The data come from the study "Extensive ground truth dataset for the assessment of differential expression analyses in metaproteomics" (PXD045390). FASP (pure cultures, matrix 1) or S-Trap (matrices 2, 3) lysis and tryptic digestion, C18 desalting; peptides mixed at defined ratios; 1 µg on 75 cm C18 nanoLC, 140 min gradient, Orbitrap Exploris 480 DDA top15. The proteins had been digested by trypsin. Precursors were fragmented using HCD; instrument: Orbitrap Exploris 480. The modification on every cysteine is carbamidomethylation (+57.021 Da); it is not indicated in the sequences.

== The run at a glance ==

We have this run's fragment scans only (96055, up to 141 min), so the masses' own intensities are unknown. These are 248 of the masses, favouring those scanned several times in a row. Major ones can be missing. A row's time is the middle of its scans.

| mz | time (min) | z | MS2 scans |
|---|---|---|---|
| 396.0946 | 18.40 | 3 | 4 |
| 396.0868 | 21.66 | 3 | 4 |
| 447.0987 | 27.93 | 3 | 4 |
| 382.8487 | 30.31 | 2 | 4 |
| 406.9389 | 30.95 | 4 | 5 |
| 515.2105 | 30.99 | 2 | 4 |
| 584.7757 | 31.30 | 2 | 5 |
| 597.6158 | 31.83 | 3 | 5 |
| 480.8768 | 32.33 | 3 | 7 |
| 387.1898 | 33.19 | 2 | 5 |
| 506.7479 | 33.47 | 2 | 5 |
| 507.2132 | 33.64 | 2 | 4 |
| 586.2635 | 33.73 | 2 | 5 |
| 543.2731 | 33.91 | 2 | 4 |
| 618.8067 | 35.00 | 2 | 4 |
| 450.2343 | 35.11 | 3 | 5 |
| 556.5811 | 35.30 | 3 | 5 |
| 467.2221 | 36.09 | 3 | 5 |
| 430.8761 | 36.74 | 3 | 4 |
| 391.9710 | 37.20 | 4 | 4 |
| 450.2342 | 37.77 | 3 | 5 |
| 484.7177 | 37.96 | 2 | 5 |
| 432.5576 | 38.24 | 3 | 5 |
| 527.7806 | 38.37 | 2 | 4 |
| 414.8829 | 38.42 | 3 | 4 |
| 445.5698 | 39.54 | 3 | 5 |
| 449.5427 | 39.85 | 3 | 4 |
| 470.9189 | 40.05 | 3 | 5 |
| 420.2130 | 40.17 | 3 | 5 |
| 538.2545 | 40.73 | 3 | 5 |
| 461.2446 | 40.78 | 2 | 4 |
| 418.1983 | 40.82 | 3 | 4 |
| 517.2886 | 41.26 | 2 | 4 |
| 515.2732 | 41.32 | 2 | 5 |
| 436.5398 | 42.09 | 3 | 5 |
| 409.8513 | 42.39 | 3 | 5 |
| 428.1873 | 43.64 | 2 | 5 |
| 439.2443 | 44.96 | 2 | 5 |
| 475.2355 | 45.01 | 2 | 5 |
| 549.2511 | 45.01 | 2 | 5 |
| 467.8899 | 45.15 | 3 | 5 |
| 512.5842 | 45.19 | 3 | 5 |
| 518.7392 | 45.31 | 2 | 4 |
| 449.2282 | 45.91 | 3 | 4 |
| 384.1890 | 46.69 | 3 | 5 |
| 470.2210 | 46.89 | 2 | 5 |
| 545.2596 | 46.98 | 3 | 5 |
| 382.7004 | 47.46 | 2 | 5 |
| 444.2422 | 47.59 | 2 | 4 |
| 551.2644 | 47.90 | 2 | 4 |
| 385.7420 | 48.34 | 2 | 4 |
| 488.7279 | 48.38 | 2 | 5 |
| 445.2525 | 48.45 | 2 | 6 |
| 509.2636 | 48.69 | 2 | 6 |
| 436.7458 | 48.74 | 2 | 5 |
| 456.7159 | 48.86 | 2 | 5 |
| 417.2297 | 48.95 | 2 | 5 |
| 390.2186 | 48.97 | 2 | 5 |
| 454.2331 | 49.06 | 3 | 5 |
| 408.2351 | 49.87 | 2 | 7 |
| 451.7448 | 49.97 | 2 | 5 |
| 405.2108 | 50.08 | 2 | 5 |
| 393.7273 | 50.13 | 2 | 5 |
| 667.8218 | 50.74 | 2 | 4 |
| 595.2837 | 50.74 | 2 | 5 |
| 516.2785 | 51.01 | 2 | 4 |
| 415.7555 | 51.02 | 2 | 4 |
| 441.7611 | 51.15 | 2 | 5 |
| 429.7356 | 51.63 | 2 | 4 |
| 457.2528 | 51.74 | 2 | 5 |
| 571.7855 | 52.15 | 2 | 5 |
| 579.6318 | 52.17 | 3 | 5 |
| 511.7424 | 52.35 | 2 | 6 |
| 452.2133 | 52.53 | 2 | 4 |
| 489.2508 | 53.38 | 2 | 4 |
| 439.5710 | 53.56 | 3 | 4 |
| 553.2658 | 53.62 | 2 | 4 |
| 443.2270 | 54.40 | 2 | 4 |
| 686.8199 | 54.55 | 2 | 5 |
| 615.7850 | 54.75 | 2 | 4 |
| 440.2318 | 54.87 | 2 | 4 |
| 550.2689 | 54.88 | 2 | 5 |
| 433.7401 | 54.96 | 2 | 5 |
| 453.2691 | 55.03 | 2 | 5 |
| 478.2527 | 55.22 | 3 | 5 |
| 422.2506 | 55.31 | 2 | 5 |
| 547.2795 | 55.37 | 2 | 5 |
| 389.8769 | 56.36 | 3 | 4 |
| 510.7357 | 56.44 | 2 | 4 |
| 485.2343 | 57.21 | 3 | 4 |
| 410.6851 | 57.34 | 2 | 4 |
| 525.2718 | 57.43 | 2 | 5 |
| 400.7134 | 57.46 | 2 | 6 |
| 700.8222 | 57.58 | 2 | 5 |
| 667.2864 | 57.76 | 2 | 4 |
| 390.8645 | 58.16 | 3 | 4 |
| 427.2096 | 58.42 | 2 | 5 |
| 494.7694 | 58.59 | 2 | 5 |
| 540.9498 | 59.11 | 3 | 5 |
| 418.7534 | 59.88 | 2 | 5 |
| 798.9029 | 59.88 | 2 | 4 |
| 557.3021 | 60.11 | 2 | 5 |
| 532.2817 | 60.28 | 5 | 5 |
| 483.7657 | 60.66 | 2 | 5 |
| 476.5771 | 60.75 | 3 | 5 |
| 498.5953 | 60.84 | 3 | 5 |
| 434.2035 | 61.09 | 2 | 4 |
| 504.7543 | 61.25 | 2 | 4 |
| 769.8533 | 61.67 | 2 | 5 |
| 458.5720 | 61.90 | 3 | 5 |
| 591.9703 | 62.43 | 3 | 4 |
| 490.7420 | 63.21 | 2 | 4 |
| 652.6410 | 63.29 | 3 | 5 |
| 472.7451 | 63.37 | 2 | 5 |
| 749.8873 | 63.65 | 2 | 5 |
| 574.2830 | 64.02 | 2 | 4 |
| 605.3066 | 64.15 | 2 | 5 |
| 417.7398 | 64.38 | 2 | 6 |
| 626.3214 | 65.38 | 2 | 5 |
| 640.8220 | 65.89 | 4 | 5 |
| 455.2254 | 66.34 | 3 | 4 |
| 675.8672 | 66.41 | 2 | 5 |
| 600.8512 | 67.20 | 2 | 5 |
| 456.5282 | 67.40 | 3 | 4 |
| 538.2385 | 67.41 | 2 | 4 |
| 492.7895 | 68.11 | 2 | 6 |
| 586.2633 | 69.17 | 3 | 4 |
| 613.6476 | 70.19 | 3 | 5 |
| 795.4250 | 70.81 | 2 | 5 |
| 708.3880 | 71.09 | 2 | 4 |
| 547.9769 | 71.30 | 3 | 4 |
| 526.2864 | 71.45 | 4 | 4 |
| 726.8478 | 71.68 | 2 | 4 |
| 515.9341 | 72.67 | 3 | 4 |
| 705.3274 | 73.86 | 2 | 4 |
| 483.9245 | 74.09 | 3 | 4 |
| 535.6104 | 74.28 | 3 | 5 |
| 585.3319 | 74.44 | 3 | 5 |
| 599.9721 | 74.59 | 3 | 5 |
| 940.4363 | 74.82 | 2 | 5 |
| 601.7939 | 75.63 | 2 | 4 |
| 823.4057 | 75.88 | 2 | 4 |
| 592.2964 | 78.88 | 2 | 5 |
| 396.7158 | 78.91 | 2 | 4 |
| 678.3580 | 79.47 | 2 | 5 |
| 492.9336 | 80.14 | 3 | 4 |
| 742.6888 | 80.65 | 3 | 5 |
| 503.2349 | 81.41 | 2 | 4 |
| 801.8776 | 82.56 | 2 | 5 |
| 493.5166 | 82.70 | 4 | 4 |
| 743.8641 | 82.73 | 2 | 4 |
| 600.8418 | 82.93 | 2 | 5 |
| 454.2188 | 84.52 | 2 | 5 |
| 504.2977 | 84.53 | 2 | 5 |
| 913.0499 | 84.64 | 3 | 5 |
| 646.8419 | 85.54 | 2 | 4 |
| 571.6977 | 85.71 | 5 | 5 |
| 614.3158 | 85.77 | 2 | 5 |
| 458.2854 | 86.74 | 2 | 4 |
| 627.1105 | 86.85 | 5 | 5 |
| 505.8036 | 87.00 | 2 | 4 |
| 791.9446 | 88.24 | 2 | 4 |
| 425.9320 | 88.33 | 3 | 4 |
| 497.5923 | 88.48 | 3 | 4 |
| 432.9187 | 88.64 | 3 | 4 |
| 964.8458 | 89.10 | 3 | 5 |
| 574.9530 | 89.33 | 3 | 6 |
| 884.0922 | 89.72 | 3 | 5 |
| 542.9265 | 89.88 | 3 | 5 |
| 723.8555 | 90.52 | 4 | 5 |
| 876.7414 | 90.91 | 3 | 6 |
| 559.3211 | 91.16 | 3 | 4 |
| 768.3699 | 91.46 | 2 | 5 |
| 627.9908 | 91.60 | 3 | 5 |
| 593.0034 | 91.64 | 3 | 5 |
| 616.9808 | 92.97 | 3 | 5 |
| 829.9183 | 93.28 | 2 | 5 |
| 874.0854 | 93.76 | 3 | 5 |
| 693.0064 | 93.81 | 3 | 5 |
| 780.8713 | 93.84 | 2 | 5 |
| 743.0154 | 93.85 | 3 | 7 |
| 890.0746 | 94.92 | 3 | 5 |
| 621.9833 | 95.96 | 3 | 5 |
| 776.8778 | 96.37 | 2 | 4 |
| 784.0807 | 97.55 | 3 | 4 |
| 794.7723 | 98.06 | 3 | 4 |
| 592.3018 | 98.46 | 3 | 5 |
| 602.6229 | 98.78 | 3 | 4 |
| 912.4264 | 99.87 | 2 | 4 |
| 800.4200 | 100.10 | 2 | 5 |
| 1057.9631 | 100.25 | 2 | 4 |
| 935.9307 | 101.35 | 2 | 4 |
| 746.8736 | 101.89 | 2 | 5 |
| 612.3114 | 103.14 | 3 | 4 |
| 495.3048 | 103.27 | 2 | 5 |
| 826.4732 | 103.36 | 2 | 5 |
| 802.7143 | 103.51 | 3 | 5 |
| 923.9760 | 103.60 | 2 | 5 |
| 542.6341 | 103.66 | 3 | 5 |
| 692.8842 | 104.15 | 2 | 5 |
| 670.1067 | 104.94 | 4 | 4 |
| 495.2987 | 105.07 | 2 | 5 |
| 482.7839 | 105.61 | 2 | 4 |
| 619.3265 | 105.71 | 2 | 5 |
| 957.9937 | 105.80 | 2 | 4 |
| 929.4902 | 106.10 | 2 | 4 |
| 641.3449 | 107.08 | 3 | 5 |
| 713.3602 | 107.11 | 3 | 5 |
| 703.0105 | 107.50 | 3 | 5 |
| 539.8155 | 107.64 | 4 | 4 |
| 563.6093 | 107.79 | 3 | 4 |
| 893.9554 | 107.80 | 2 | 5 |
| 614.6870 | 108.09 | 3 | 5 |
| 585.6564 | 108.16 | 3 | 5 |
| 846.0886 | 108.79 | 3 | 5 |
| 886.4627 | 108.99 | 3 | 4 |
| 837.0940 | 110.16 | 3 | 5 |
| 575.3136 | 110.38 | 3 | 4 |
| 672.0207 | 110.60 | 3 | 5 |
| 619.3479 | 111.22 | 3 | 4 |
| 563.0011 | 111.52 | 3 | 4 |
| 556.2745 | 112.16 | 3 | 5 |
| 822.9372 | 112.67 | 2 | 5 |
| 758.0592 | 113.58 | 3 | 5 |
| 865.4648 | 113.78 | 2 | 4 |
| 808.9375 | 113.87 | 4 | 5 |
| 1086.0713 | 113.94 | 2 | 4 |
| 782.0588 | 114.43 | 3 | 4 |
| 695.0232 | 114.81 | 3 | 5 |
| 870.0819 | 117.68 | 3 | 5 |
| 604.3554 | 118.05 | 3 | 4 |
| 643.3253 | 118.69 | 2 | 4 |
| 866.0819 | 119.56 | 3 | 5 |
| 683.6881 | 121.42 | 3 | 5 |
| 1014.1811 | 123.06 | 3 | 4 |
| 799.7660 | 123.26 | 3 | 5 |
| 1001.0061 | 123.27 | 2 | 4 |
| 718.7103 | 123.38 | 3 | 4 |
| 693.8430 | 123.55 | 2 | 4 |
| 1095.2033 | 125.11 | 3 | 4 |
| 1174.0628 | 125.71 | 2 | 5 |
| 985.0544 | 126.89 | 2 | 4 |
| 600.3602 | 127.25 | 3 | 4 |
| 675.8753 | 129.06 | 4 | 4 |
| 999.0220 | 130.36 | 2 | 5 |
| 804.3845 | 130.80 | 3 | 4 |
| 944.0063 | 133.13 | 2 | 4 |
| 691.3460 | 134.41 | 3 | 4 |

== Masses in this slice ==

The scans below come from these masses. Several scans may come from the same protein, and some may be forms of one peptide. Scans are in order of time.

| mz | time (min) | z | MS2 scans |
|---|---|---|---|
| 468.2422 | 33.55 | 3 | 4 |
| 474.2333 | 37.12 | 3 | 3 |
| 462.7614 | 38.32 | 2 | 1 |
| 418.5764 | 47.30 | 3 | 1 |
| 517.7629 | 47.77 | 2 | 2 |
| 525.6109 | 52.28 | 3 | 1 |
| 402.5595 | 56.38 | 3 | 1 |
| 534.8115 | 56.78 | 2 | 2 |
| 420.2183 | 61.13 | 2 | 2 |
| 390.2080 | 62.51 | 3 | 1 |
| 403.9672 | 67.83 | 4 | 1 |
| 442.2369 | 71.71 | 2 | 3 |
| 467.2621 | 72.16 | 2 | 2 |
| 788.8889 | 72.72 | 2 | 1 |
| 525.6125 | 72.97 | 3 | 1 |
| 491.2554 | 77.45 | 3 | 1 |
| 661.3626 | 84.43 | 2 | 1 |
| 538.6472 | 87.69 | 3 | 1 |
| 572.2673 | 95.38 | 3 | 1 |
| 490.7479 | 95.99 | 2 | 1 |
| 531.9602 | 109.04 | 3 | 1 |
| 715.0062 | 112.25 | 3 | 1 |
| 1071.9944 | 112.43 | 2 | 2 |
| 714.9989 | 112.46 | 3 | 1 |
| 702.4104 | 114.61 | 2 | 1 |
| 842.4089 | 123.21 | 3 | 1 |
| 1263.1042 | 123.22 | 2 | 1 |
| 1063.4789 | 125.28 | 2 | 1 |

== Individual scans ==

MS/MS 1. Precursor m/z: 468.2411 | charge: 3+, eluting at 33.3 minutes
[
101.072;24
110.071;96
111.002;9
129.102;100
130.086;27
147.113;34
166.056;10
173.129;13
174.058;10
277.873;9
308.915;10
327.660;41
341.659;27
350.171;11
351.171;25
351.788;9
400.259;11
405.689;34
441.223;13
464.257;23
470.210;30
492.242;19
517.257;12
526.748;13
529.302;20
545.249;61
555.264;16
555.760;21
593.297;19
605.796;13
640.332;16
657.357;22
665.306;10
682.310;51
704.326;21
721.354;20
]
Best match: not identified
Several fragments fit a peptide of similar m/z: GREMAHQELGM(ox)K/3 at m/z 468.22, with y1+ 147.11, y3+ 351.17, y4+ 464.26, b5+ 545.25, y5+ 593.30, b6+ 682.31, y6+ 721.35

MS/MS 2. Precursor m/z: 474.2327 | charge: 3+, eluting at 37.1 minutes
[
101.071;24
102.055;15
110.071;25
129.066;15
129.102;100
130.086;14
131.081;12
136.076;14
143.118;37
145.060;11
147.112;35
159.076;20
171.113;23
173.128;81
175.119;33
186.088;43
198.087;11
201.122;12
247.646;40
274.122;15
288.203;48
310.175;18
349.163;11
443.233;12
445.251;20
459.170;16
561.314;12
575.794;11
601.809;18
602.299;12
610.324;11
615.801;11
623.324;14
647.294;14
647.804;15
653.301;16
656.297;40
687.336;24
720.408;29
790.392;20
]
Best match: no reliable match

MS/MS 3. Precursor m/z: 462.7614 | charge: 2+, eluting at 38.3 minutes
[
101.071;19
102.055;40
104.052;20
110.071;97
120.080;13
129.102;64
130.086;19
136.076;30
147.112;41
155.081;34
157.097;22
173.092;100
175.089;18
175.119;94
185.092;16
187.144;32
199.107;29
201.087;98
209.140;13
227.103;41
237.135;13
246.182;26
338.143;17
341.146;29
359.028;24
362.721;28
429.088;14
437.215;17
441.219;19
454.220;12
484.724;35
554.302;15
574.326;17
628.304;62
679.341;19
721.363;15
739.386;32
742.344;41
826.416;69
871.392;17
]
Best match: AEHVIEVK
Confidence: 0.99
Marked peaks:
102.06: imm(E)
110.07: imm(H)
129.10: y1-H2O+
130.09: y1-NH3+
147.11: y1+
173.09: a2+
201.09: b2+
246.18: y2+
338.14: b3+
362.72: y6++
437.22: b4+
679.34: b6+

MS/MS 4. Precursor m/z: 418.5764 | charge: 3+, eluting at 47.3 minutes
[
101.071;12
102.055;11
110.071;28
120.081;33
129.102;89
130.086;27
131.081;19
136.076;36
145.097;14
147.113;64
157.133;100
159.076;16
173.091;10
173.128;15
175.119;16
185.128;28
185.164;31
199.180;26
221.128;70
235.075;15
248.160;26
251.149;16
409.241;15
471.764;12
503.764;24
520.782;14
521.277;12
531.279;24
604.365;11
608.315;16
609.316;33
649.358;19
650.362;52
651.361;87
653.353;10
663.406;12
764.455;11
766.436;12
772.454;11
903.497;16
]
Best match: VIHHLIETYK via the M+1 peak
Confidence: 0.99
Marked peaks:
102.06: imm(E)
110.07: imm(H)
129.10: y1-H2O+
130.09: y1-NH3+
136.08: imm(Y)
147.11: y1+
185.16: a2+
520.78: y8++
653.35: y5+
766.44: y6+
903.50: y7+

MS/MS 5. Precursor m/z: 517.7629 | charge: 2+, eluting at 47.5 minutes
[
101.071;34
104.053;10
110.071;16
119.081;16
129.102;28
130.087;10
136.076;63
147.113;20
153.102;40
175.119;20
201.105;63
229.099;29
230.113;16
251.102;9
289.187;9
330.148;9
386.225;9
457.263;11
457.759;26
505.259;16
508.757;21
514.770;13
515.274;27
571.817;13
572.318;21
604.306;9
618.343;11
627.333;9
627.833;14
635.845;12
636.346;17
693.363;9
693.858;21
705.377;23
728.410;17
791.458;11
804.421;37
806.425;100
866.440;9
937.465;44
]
Best match: PMTSLSEAAK
Confidence: 0.99
Marked peaks:
104.05: imm(M)
129.10: y1-H2O+
130.09: y1-NH3+
147.11: y1+
201.11: a2+
229.10: b2+
289.19: y3+
330.15: b3+
505.26: y5+
508.76: prec-H2O++
618.34: y6+
705.38: y7+
806.43: y8+
937.47: y9+

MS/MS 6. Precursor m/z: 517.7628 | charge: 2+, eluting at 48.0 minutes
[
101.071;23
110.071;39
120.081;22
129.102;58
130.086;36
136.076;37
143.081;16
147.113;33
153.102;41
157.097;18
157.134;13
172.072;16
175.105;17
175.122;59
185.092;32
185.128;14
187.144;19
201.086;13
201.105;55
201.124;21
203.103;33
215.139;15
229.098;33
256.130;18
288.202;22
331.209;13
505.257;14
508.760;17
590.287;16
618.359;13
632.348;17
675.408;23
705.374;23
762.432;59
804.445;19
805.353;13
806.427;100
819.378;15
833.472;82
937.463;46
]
Same precursor as scan 5 and at about the same time. Recurring here: scan 5's b2+, y1+, y5+, y7+, y8+ and y9+.
Best match: PMTSLSEAAK
Confidence: 0.99
Marked peaks:
129.10: y1-H2O+
130.09: y1-NH3+
147.11: y1+
201.11: a2+
201.12: y2-NH3+
229.10: b2+
505.26: y5+
508.76: prec-H2O++
705.37: y7+
806.43: y8+
937.46: y9+

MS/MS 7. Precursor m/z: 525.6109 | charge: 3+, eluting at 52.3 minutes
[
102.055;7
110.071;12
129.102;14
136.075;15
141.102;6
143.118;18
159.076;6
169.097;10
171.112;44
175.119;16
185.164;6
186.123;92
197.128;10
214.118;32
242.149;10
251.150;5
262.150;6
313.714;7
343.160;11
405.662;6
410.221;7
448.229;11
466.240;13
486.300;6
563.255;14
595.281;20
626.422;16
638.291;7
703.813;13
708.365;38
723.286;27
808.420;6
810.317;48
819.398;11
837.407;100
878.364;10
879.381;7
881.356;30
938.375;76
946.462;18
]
Best match: YAREENDAPVVLAK
Confidence: 0.60
Marked peaks:
102.06: imm(E)
129.10: y1-H2O+
136.08: imm(Y)
313.71: y6++
626.42: y6+
878.36: b7+
Likely also present: LGASCDWSR/2 at m/z 526.23, with b2+ 171.11, y1+ 175.12, b3+ 242.15, y2+ 262.15, y3+ 448.23, y4+ 563.26, y5+ 723.29, y6+ 810.32, y7+ 881.36, y8+ 938.38

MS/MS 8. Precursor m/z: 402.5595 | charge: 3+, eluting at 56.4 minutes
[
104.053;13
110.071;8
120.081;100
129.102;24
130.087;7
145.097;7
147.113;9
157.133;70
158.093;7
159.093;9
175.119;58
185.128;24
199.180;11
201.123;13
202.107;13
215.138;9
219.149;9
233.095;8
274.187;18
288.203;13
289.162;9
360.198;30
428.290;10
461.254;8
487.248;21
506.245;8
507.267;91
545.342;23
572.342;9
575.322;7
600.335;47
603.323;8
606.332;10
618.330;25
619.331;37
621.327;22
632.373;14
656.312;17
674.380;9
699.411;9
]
Best match: SGKVDIVFANR
Confidence: 0.99
Marked peaks:
120.08: imm(F)
158.09: y1-NH3+
175.12: y1+
289.16: y2+
360.20: y3+
487.25: b5+
507.27: y4+
572.34: a6+
600.34: b6+
606.33: y5+
699.41: b7+

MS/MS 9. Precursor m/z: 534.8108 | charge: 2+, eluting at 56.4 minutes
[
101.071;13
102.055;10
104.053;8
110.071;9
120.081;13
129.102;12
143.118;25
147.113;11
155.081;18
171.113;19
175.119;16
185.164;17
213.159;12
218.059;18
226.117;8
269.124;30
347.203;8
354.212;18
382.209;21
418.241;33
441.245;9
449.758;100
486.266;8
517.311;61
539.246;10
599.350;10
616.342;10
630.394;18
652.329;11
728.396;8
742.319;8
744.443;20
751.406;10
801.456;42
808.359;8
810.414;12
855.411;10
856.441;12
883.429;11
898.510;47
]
Best match: VAPGNIVAATR
Confidence: 0.99
Marked peaks:
143.12: a2+
155.08: internal-PG
171.11: b2+
175.12: y1+
185.16: internal-IV-CO
213.16: internal-IV
226.12: internal-APG
269.12: internal-PGN
347.20: y3+
382.21: internal-PGNI
418.24: y4+
441.25: y9-NH3++
449.76: y9++
517.31: y5+
630.39: y6+
744.44: y7+
801.46: y8+
898.51: y9+
Likely also present: RSEIIEQMAAAQQK/3 at m/z 534.95, with y1+ 147.11, b4+ 486.27, b5+ 599.35, y6+ 616.34, b6+ 728.40

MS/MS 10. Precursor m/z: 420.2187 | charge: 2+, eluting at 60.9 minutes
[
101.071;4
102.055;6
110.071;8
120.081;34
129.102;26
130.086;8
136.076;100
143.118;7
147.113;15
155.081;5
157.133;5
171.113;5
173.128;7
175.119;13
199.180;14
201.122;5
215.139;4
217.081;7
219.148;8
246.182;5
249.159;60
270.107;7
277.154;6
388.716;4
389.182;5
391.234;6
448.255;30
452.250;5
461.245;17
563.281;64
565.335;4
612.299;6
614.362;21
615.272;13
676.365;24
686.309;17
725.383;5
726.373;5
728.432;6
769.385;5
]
Best match: YIDGPFK
Confidence: 0.99
Marked peaks:
120.08: imm(F)
129.10: y1-H2O+
130.09: y1-NH3+
136.08: imm(Y)
147.11: y1+
155.08: internal-GP
249.16: a2+
270.11: internal-DGP
277.15: b2+
391.23: y3+
448.26: y4+
563.28: y5+
676.37: y6+

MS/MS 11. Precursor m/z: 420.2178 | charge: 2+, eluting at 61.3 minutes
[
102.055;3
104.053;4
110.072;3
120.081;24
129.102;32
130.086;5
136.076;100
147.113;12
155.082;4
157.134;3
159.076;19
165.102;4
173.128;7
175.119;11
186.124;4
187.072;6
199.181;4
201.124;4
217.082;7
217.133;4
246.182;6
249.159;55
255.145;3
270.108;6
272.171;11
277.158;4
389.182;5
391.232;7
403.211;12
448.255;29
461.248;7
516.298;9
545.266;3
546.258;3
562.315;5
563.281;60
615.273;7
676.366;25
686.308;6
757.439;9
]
The same precursor as scan 10 and at about the same time. The peaks in common include scan 10's b2+, y1+, y3+, y4+, y5+ and y6+.
Best match: YIDGPFK
Confidence: 0.99
Marked peaks:
120.08: imm(F)
129.10: y1-H2O+
130.09: y1-NH3+
136.08: imm(Y)
147.11: y1+
155.08: internal-GP
249.16: a2+
270.11: internal-DGP
277.16: b2+
391.23: y3+
448.26: y4+
545.27: y5-H2O+
546.26: b5+
563.28: y5+
676.37: y6+

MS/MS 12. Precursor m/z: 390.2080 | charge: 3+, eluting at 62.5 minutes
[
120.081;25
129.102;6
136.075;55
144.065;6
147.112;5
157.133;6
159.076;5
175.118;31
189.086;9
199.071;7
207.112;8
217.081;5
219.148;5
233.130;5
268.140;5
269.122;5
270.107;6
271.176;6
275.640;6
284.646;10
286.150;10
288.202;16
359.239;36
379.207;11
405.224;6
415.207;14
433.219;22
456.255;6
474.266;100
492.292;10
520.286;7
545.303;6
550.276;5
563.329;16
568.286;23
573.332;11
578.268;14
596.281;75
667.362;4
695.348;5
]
Best match: ERFYVDAIR
Confidence: 0.99
Marked peaks:
120.08: imm(F)
136.08: imm(Y)
175.12: y1+
268.14: b2-H2O+
269.12: b2-NH3+
271.18: y2-NH3+
286.15: b2+
288.20: y2+
359.24: y3+
405.22: a3+
415.21: b3-H2O+
433.22: b3+
456.26: y4-H2O+
474.27: y4+
520.29: y8++
568.29: a4+
573.33: y5+
578.27: b4-H2O+
596.28: b4+
695.35: b5+

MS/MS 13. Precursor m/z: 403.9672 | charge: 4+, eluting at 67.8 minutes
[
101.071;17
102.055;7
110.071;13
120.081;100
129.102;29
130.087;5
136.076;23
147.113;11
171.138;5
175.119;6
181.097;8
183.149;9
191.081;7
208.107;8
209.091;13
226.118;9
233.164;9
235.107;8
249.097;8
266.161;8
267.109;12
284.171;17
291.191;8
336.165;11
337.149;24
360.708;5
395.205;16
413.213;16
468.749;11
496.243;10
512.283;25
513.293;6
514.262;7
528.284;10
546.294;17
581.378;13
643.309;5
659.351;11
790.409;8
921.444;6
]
Best match: QPQPLKDFFVEHK
Confidence: 0.99
Marked peaks:
101.07: a1+
102.06: imm(E)
110.07: imm(H)
120.08: imm(F)
129.10: y1-H2O+
130.09: y1-NH3+
147.11: y1+
208.11: b2-H2O+
209.09: b2-NH3+
226.12: b2+
249.10: internal-EH-H2O
266.16: y2-H2O+
267.11: internal-EH
284.17: y2+
336.17: b3-H2O+
337.15: b3-NH3+
395.21: y3-H2O+
413.21: y3+
468.75: b8-H2O++
512.28: y4+
659.35: y5+
790.41: b7-NH3+
921.44: y7+

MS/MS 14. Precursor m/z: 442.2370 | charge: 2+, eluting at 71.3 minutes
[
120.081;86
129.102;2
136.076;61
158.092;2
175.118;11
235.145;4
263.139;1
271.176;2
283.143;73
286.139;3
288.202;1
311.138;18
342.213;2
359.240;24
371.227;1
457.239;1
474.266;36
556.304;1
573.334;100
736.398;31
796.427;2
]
Against scan 12, this peptide measures about 285.14 Da lighter. Shared peaks include that scan's y1+, y2+, y3+, y4+ and y5+. Moved by the same mass: that scan's b4+ to 311.14 (b2+ here).
Best match: FYVDAIR
Confidence: 0.99
Marked peaks:
120.08: imm(F)
136.08: imm(Y)
158.09: y1-NH3+
175.12: y1+
235.15: internal-YV-CO
263.14: internal-YV
271.18: y2-NH3+
283.14: a2+
286.14: internal-VDA
288.20: y2+
311.14: b2+
342.21: y3-NH3+
359.24: y3+
457.24: y4-NH3+
474.27: y4+
556.30: y5-NH3+
573.33: y5+
736.40: y6+

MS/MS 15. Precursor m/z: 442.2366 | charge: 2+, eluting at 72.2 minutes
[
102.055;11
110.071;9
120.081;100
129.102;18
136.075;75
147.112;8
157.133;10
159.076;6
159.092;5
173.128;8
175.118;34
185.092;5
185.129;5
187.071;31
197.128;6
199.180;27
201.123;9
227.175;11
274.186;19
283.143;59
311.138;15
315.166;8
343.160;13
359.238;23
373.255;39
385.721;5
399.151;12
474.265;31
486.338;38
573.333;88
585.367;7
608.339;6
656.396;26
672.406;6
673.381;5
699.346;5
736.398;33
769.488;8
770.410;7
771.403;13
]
The same precursor as scan 14. Shared peaks include that scan's b2+, y1+, y3+, y4+, y5+ and y6+.
Best match: FYVDAIR
Confidence: 0.99
Marked peaks:
120.08: imm(F)
136.08: imm(Y)
157.13: internal-AI-CO
159.08: internal-DA-CO
175.12: y1+
185.13: internal-AI
187.07: internal-DA
283.14: a2+
311.14: b2+
359.24: y3+
474.27: y4+
573.33: y5+
736.40: y6+

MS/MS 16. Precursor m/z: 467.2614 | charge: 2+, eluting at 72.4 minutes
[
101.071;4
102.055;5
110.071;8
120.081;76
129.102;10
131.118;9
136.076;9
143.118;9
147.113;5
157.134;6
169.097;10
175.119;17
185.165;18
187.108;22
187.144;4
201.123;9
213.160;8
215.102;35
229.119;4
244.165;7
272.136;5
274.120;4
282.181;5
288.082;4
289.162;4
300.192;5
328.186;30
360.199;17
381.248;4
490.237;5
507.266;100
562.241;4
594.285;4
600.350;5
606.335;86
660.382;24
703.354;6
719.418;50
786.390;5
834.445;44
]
Compared with scan 8, the neutral mass is about 272.15 Da lighter. The peaks in common include scan 8's y1+, y2+, y3+, y4+ and y5+. Shifted by that mass: scan 8's b5+ to 215.10 (b2+ here), b6+ to 328.19 (b3+ here).
Best match: VDIVFANR
Confidence: 0.99
Marked peaks:
120.08: imm(F)
175.12: y1+
185.17: internal-IV-CO
187.11: a2+
201.12: internal-DI-CO
213.16: internal-IV
215.10: b2+
229.12: internal-DI
272.14: y2-NH3+
289.16: y2+
300.19: a3+
328.19: b3+
360.20: y3+
490.24: y4-NH3+
507.27: y4+
606.34: y5+
719.42: y6+
834.45: y7+

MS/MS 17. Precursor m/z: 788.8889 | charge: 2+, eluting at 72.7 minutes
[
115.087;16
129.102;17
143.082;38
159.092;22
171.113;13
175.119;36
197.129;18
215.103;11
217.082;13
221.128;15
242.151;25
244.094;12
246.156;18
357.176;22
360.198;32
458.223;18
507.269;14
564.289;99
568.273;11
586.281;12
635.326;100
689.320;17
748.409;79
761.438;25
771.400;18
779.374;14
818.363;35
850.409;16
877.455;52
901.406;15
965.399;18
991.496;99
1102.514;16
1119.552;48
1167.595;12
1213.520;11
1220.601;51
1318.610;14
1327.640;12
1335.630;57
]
Best match: AAVDTQNELAGFNAR
Confidence: 0.99
Marked peaks:
115.09: a2+
143.08: b2+
171.11: internal-AV
175.12: y1+
215.10: internal-VD
217.08: internal-DT
242.15: b3+
244.09: internal-NE
246.16: y2+
357.18: b4+
360.20: y3+
458.22: b5+
507.27: y4+
564.29: y5+
568.27: b6-H2O+
586.28: b6+
635.33: y6+
748.41: y7+
877.46: y8+
991.50: y9+
1119.55: y10+
1220.60: y11+
1318.61: y12-NH3+
1335.63: y12+

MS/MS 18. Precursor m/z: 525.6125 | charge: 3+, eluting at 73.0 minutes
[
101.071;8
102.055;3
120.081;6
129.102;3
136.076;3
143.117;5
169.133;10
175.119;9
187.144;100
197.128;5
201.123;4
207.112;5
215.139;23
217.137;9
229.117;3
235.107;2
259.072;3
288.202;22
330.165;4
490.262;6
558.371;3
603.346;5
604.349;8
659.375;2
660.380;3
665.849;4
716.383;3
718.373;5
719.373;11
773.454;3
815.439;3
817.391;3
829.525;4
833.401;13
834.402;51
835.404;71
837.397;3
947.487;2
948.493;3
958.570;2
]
Best match: LMGADEEGTLAALKR
Confidence: 0.90
Marked peaks:
102.06: imm(E)
175.12: y1+
217.14: a2+
558.37: y5+
665.85: y13++
829.53: y8+
958.57: y9+
Likely also present: TLDDLSDIR/2 at m/z 524.27, with b2+ 215.14, y2+ 288.20, b3+ 330.17, y4+ 490.26, y5+ 603.35, y6+ 718.37, y7+ 833.40

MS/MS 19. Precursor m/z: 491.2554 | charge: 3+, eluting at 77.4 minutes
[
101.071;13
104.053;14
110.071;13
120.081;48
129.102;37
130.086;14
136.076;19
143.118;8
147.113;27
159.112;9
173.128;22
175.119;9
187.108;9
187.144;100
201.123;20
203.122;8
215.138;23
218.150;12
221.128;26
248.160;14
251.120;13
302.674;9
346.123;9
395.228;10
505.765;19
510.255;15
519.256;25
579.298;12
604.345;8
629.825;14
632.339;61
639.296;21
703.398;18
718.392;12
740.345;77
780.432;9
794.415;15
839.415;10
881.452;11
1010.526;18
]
Best match: AGKFDIVTEDFTK via the M+1 peak
Confidence: 0.99
Marked peaks:
101.07: a2+
120.08: b3-H2O++
129.10: y1-H2O+
130.09: y1-NH3+
147.11: y1+
173.13: internal-VT-CO
201.12: internal-VT
248.16: y2+
346.12: internal-TED
395.23: y3+
510.26: y4+
519.26: b5+
604.35: a6+
632.34: b6+
639.30: y5+
740.35: y6+
839.42: y7+

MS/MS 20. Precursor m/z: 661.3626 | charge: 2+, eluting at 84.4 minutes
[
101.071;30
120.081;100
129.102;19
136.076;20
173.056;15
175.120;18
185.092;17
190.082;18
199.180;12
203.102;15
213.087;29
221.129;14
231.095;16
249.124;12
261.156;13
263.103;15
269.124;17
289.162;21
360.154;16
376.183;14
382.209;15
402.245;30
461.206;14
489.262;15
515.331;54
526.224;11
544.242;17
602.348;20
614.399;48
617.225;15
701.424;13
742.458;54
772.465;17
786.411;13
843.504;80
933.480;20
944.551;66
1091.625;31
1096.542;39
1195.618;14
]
Best match: ETFTTQVLLNR
Confidence: 0.99
Marked peaks:
101.07: imm(Q)
120.08: imm(F)
175.12: y1+
203.10: a2+
213.09: b2-H2O+
221.13: internal-TF-CO
231.10: b2+
249.12: internal-TF
289.16: y2+
360.15: b3-H2O+
402.25: y3+
461.21: b4-H2O+
515.33: y4+
614.40: y5+
742.46: y6+
843.50: y7+
944.55: y8+
1091.63: y9+

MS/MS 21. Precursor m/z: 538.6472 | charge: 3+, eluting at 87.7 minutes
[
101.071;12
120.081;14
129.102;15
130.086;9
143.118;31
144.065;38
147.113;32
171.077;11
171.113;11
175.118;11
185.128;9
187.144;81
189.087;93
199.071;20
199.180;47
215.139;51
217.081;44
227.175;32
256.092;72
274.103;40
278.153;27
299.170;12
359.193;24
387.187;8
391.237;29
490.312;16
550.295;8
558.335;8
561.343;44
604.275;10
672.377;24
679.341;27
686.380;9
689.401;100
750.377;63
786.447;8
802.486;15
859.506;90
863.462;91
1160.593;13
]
Best match: LLIISTDALDTPGKR via the M+1 peak
Confidence: 0.65
Marked peaks:
175.12: y1+
199.18: a2+
227.18: b2+
558.34: y5+
786.45: y7+
1160.59: y11+

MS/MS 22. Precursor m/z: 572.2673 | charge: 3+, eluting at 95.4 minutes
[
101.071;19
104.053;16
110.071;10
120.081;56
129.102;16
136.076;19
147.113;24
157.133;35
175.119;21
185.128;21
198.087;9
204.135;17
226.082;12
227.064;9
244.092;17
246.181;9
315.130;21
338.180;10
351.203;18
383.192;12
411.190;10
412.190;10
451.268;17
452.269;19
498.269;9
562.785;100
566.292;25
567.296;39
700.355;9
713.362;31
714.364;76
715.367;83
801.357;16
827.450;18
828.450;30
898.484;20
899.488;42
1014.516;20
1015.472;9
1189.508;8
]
Best match: IAFGHDASDTMAFFGK
Confidence: 0.99
Marked peaks:
104.05: imm(M)
110.07: imm(H)
120.08: imm(F)
129.10: y1-H2O+
147.11: y1+
157.13: a2+
185.13: b2+
204.14: y2+
351.20: y3+
498.27: y4+
700.36: y6+
801.36: y15++
1189.51: y11+
Likely also present: QDALFDIYR/2 at m/z 570.79, with y1+ 175.12, b2+ 244.09, b3+ 315.13, y2+ 338.18, y3+ 451.27, y4+ 566.29, y5+ 713.36

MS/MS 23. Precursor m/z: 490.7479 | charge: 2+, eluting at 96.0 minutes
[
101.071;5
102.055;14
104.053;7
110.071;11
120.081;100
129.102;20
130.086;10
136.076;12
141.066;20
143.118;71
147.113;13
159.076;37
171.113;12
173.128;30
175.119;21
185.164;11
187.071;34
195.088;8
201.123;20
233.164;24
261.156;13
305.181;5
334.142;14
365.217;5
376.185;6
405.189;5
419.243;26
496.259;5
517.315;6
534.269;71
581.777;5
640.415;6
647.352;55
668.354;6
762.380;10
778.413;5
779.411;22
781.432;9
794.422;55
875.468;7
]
Best match: GEFLDLMR
Confidence: 0.99
Marked peaks:
102.06: imm(E)
104.05: imm(M)
120.08: imm(F)
159.08: a2+
175.12: y1+
187.07: b2+
334.14: b3+
376.19: internal-FLD
419.24: y3+
534.27: y4+
647.35: y5+
794.42: y6+

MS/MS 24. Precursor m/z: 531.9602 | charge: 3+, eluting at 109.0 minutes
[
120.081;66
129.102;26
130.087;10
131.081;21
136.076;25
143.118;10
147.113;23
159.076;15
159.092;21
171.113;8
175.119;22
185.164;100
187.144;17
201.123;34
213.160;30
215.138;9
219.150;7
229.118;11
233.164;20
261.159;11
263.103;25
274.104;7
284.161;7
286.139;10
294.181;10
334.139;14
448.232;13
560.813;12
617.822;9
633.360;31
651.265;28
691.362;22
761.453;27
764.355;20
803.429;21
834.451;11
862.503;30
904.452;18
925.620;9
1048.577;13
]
Best match: LVFDAWTKPELFK
Confidence: 0.99
Marked peaks:
120.08: imm(F)
129.10: y1-H2O+
130.09: y1-NH3+
147.11: y1+
159.09: imm(W)
185.16: a2+
213.16: b2+
233.16: internal-LF-CO
261.16: internal-LF
263.10: internal-FD
294.18: y2+
334.14: internal-FDA
617.82: y10++
633.36: y5+
691.36: y11++
761.45: y6+
862.50: y7+
1048.58: y8+

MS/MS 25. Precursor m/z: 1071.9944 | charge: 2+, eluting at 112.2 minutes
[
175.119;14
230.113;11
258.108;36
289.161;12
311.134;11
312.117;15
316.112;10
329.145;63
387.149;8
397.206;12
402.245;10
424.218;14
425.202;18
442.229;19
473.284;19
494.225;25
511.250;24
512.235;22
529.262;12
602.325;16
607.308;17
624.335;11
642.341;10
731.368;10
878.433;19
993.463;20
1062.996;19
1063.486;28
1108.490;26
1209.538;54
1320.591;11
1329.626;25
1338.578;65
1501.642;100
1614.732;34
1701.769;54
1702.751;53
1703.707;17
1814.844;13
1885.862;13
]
Best match: QEALSLYETDDFEEALNR
Confidence: 0.99
Marked peaks:
175.12: y1+
230.11: a2+
258.11: b2+
289.16: y2+
311.13: b3-H2O+
312.12: b3-NH3+
329.15: b3+
402.25: y3+
424.22: b4-H2O+
425.20: b4-NH3+
442.23: b4+
473.28: y4+
511.25: b5-H2O+
512.24: b5-NH3+
529.26: b5+
602.33: y5+
624.34: b6-H2O+
642.34: b6+
731.37: y6+
878.43: y7+
993.46: y8+
1063.00: prec-H2O++
1063.49: prec-NH3++
1108.49: y9+
1209.54: y10+
1338.58: y11+
1501.64: y12+
1614.73: y13+
1701.77: y14+
1814.84: y15+
1885.86: y16+

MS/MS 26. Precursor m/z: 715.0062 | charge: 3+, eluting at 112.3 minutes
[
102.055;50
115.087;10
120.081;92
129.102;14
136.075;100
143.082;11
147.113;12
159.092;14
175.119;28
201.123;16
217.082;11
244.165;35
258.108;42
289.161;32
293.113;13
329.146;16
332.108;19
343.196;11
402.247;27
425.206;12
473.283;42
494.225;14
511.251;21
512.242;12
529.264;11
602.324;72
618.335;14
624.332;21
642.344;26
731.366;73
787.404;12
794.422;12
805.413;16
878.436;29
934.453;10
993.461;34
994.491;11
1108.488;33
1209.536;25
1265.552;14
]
The same neutral mass as scan 25, at another charge and at about the same time. Recurring here: scan 25's y3+, y4+, y5+, y6+, y7+, y8+, y9+ and y10+.
Best match: QEALSLYETDDFEEALNR
Confidence: 0.90
Marked peaks:
102.06: imm(E)
120.08: imm(F)
136.08: imm(Y)
175.12: y1+
201.12: internal-LS
217.08: internal-TD
258.11: b2+
289.16: y2+
293.11: internal-YE
329.15: b3+
332.11: internal-TDD
402.25: y3+
425.21: b4-NH3+
473.28: y4+
511.25: b5-H2O+
529.26: b5+
602.32: y5+
624.33: b6-H2O+
642.34: b6+
731.37: y6+
787.40: b7-H2O+
805.41: b7+
878.44: y7+
934.45: b8+
993.46: y8+
1108.49: y9+
1209.54: y10+
1265.55: b11+

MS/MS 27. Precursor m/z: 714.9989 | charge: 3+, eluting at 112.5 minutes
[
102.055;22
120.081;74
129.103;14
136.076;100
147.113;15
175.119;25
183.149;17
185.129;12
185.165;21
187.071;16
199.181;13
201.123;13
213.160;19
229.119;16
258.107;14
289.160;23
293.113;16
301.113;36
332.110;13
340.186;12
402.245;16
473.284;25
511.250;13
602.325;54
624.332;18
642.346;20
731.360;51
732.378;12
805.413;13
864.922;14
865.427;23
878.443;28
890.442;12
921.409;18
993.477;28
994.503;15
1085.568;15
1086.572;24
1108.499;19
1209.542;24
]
Same neutral mass as scan 25, at another charge and at about the same time. Shared peaks include that scan's y3+, y4+, y5+, y6+, y7+, y8+, y9+ and y10+.
Best match: QEALSLYETDDFEEALNR
Confidence: 0.99
Marked peaks:
102.06: imm(E)
120.08: imm(F)
136.08: imm(Y)
175.12: y1+
185.13: internal-AL
201.12: internal-LS
258.11: b2+
289.16: y2+
293.11: internal-YE
332.11: internal-TDD
402.25: y3+
473.28: y4+
511.25: b5-H2O+
602.33: y5+
624.33: b6-H2O+
642.35: b6+
731.36: y6+
805.41: b7+
878.44: y7+
993.48: y8+
1108.50: y9+
1209.54: y10+

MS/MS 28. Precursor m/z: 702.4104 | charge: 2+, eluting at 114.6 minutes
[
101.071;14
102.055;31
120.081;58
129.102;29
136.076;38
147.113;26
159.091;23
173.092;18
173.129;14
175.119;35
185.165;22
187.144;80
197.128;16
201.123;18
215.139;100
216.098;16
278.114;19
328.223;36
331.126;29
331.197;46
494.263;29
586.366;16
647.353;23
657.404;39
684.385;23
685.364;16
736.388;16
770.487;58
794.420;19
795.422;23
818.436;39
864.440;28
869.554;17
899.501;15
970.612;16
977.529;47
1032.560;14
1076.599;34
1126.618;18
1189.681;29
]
Best match: TLLVLQELYPSK
Confidence: 0.99
Marked peaks:
101.07: imm(Q)
102.06: imm(E)
129.10: y1-H2O+
136.08: imm(Y)
147.11: y1+
187.14: a2+
197.13: b2-H2O+
215.14: b2+
328.22: b3+
331.20: y3+
494.26: y4+
736.39: y6+
864.44: y7+
977.53: y8+
1076.60: y9+
1189.68: y10+

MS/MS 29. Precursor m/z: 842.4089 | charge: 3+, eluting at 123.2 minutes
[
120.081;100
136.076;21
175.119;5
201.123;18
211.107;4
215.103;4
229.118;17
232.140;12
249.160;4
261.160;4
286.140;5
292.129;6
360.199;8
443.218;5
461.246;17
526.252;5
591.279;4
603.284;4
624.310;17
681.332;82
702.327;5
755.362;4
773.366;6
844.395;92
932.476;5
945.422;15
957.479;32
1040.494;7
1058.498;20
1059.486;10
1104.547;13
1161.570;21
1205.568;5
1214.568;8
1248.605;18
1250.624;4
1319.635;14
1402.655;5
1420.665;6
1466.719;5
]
Best match: EVVDTTGAGDLFASGFLYGYTQGR via the M+1 peak
Confidence: 0.99
Marked peaks:
120.08: imm(F)
136.08: imm(Y)
175.12: y1+
201.12: a2+
211.11: b2-H2O+
215.10: internal-VD
229.12: b2+
232.14: y2+
261.16: internal-LF
286.14: internal-GDL
292.13: internal-SGF
360.20: y3+
443.22: b4+
461.25: y4+
526.25: b5-H2O+
624.31: y5+
681.33: y6+
702.33: b7+
755.36: b8-H2O+
773.37: b8+
844.40: y7+
945.42: b10+
957.48: y8+
1040.49: b11-H2O+
1058.50: b11+
1104.55: y9+
1161.57: y10+
1205.57: b12+
1248.61: y11+
1319.64: y12+
1402.66: b15-H2O+
1420.67: b15+
1466.72: y13+

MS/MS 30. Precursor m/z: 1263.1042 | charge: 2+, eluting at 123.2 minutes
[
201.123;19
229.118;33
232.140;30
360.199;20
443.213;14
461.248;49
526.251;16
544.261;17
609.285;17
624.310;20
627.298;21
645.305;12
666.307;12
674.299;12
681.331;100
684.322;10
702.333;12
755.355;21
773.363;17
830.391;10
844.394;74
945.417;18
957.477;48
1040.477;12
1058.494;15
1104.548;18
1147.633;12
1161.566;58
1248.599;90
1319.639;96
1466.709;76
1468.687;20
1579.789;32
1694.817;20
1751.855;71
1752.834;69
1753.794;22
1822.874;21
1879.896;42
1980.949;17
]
Best match: EVVDTTGAGDLFASGFLYGYTQGR via the M+1 peak
Confidence: 0.99
Marked peaks:
201.12: a2+
229.12: b2+
232.14: y2+
360.20: y3+
443.21: b4+
461.25: y4+
526.25: b5-H2O+
544.26: b5+
624.31: y5+
627.30: b6-H2O+
645.31: b6+
681.33: y6+
684.32: b7-H2O+
702.33: b7+
755.36: b8-H2O+
773.36: b8+
830.39: b9+
844.39: y7+
945.42: b10+
957.48: y8+
1058.49: b11+
1104.55: y9+
1161.57: y10+
1248.60: y11+
1319.64: y12+
1466.71: y13+
1579.79: y14+
1694.82: y15+
1822.87: y17+
1879.90: y18+
1980.95: y19+

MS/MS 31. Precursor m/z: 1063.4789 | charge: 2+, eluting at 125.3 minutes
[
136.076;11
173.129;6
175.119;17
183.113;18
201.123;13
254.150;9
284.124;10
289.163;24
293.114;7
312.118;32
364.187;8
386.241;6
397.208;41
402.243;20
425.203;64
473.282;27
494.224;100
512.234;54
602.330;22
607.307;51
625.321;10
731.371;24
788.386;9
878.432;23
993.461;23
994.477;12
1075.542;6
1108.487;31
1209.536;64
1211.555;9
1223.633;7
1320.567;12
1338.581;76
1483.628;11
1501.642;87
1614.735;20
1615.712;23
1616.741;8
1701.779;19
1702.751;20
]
Relative to scan 25, this peptide measures about 17.03 Da lighter. Recurring here: scan 25's y7+, y8+, y9+, y10+, y11+, y12+, y13+ and y14+. Moved by the same mass: scan 25's b3+ to 312.12, b4+ to 425.20, b5+ to 512.23, b6+ to 625.32.
Best match: (pyro)-QEALSLYETDDFEEALNR
Confidence: 0.99
Marked peaks:
136.08: imm(Y)
173.13: internal-LS-CO
175.12: y1+
183.11: internal-LS-H2O
201.12: internal-LS
284.12: a3+
289.16: y2+
293.11: internal-YE
312.12: b3+
364.19: internal-SLY
397.21: a4+
402.24: y3+
425.20: b4+
473.28: y4+
494.22: b5-H2O+
512.23: b5+
602.33: y5+
607.31: b6-H2O+
625.32: b6+
731.37: y6+
788.39: b7+
878.43: y7+
993.46: y8+
1108.49: y9+
1209.54: y10+
1320.57: y11-H2O+
1338.58: y11+
1483.63: y12-H2O+
1501.64: y12+
1614.74: y13+
1701.78: y14+

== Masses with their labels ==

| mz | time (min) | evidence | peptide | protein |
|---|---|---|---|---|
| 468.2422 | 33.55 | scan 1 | unknown | - |
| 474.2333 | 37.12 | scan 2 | unknown | - |
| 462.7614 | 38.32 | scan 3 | AEHVIEVK | Coenzyme Q-binding protein COQ10 START domain-containing protein (Q1MH23) |
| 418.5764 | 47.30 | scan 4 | VIHHLIETYK via the M+1 peak | NmrA-like domain-containing protein (Q1MEB8) |
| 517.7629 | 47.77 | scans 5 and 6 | PMTSLSEAAK | Pfk family kinase (Q1MN20) |
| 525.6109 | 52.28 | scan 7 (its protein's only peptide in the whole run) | YAREENDAPVVLAK (uncertain) | flhB, if the peptide is right (rests on one peptide) |
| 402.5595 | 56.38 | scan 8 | SGKVDIVFANR | Pfk family kinase (Q1MN20) |
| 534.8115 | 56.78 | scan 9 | VAPGNIVAATR | NmrA-like domain-containing protein (Q1MEB8) |
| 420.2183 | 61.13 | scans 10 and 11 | YIDGPFK | Coenzyme Q-binding protein COQ10 START domain-containing protein (Q1MH23) |
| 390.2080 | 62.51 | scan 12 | ERFYVDAIR | Pfk family kinase (Q1MN20) |
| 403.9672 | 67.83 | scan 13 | QPQPLKDFFVEHK | NmrA-like domain-containing protein (Q1MEB8) |
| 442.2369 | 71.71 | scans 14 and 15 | FYVDAIR | Pfk family kinase (Q1MN20) |
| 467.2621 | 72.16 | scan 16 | VDIVFANR | Pfk family kinase (Q1MN20) |
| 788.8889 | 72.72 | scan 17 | AAVDTQNELAGFNAR | cyaA5 |
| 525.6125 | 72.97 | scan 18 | LMGADEEGTLAALKR | cyaA5 |
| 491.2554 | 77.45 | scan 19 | AGKFDIVTEDFTK via the M+1 peak | NmrA-like domain-containing protein (Q1MEB8) |
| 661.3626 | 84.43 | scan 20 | ETFTTQVLLNR | Coenzyme Q-binding protein COQ10 START domain-containing protein (Q1MH23) |
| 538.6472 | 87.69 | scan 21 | LLIISTDALDTPGKR via the M+1 peak (uncertain) | NmrA-like domain-containing protein (Q1MEB8), if the peptide is right |
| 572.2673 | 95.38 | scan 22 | IAFGHDASDTMAFFGK | Activator of Hsp90 ATPase homologue 1/2-like C-terminal domain-containing protein (Q1MJZ2) |
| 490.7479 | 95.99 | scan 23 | GEFLDLMR | Pfk family kinase (Q1MN20) |
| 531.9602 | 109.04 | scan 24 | LVFDAWTKPELFK | Activator of Hsp90 ATPase homologue 1/2-like C-terminal domain-containing protein (Q1MJZ2) |
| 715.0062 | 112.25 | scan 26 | QEALSLYETDDFEEALNR | Pfk family kinase (Q1MN20) |
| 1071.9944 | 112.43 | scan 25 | QEALSLYETDDFEEALNR | Pfk family kinase (Q1MN20) |
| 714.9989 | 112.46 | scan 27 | QEALSLYETDDFEEALNR | Pfk family kinase (Q1MN20) |
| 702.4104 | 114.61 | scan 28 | TLLVLQELYPSK | Activator of Hsp90 ATPase homologue 1/2-like C-terminal domain-containing protein (Q1MJZ2) |
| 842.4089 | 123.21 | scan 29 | EVVDTTGAGDLFASGFLYGYTQGR via the M+1 peak | Pfk family kinase (Q1MN20) |
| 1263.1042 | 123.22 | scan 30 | EVVDTTGAGDLFASGFLYGYTQGR via the M+1 peak | Pfk family kinase (Q1MN20) |
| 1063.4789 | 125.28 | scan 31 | (pyro)-QEALSLYETDDFEEALNR | Pfk family kinase (Q1MN20) |

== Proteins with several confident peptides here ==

- Scans 3, 10, 11 and 20: 3 peptides of Coenzyme Q-binding protein COQ10 START domain-containing protein (RL2252, Q1MH23, Rhizobium johnstonii). These scans cover residues 64-89 of its 150 residues.
- Scans 4, 9, 13 and 19: 4 peptides of NmrA-like domain-containing protein (RL3221, Q1MEB8, Rhizobium johnstonii). These scans cover residues 18-38, 261-273 and 278-290 of its 295 residues. Scan 21 may belong here too.
- Scans 5, 6, 8, 12, 14, 15, 16, 23, 25, 26, 27, 29, 30 and 31: 8 peptides of Pfk family kinase (RL0143, Q1MN20, Rhizobium johnstonii). These scans cover residues 198-234, 258-266, 269-292 and 316-325 of its 330 residues.
- Scans 17 and 18: 2 peptides of Transmembrane adenylate/guanylate cyclase (cyaA5, Q1ME67, Rhizobium johnstonii). These scans cover residues 22-36 and 73-87 of its 306 residues.
- Scans 22, 24 and 28: 3 peptides of Activator of Hsp90 ATPase homologue 1/2-like C-terminal domain-containing protein (RL1222, Q1MJZ2, Rhizobium johnstonii). These scans cover residues 32-44, 71-86 and 121-132 of its 164 residues.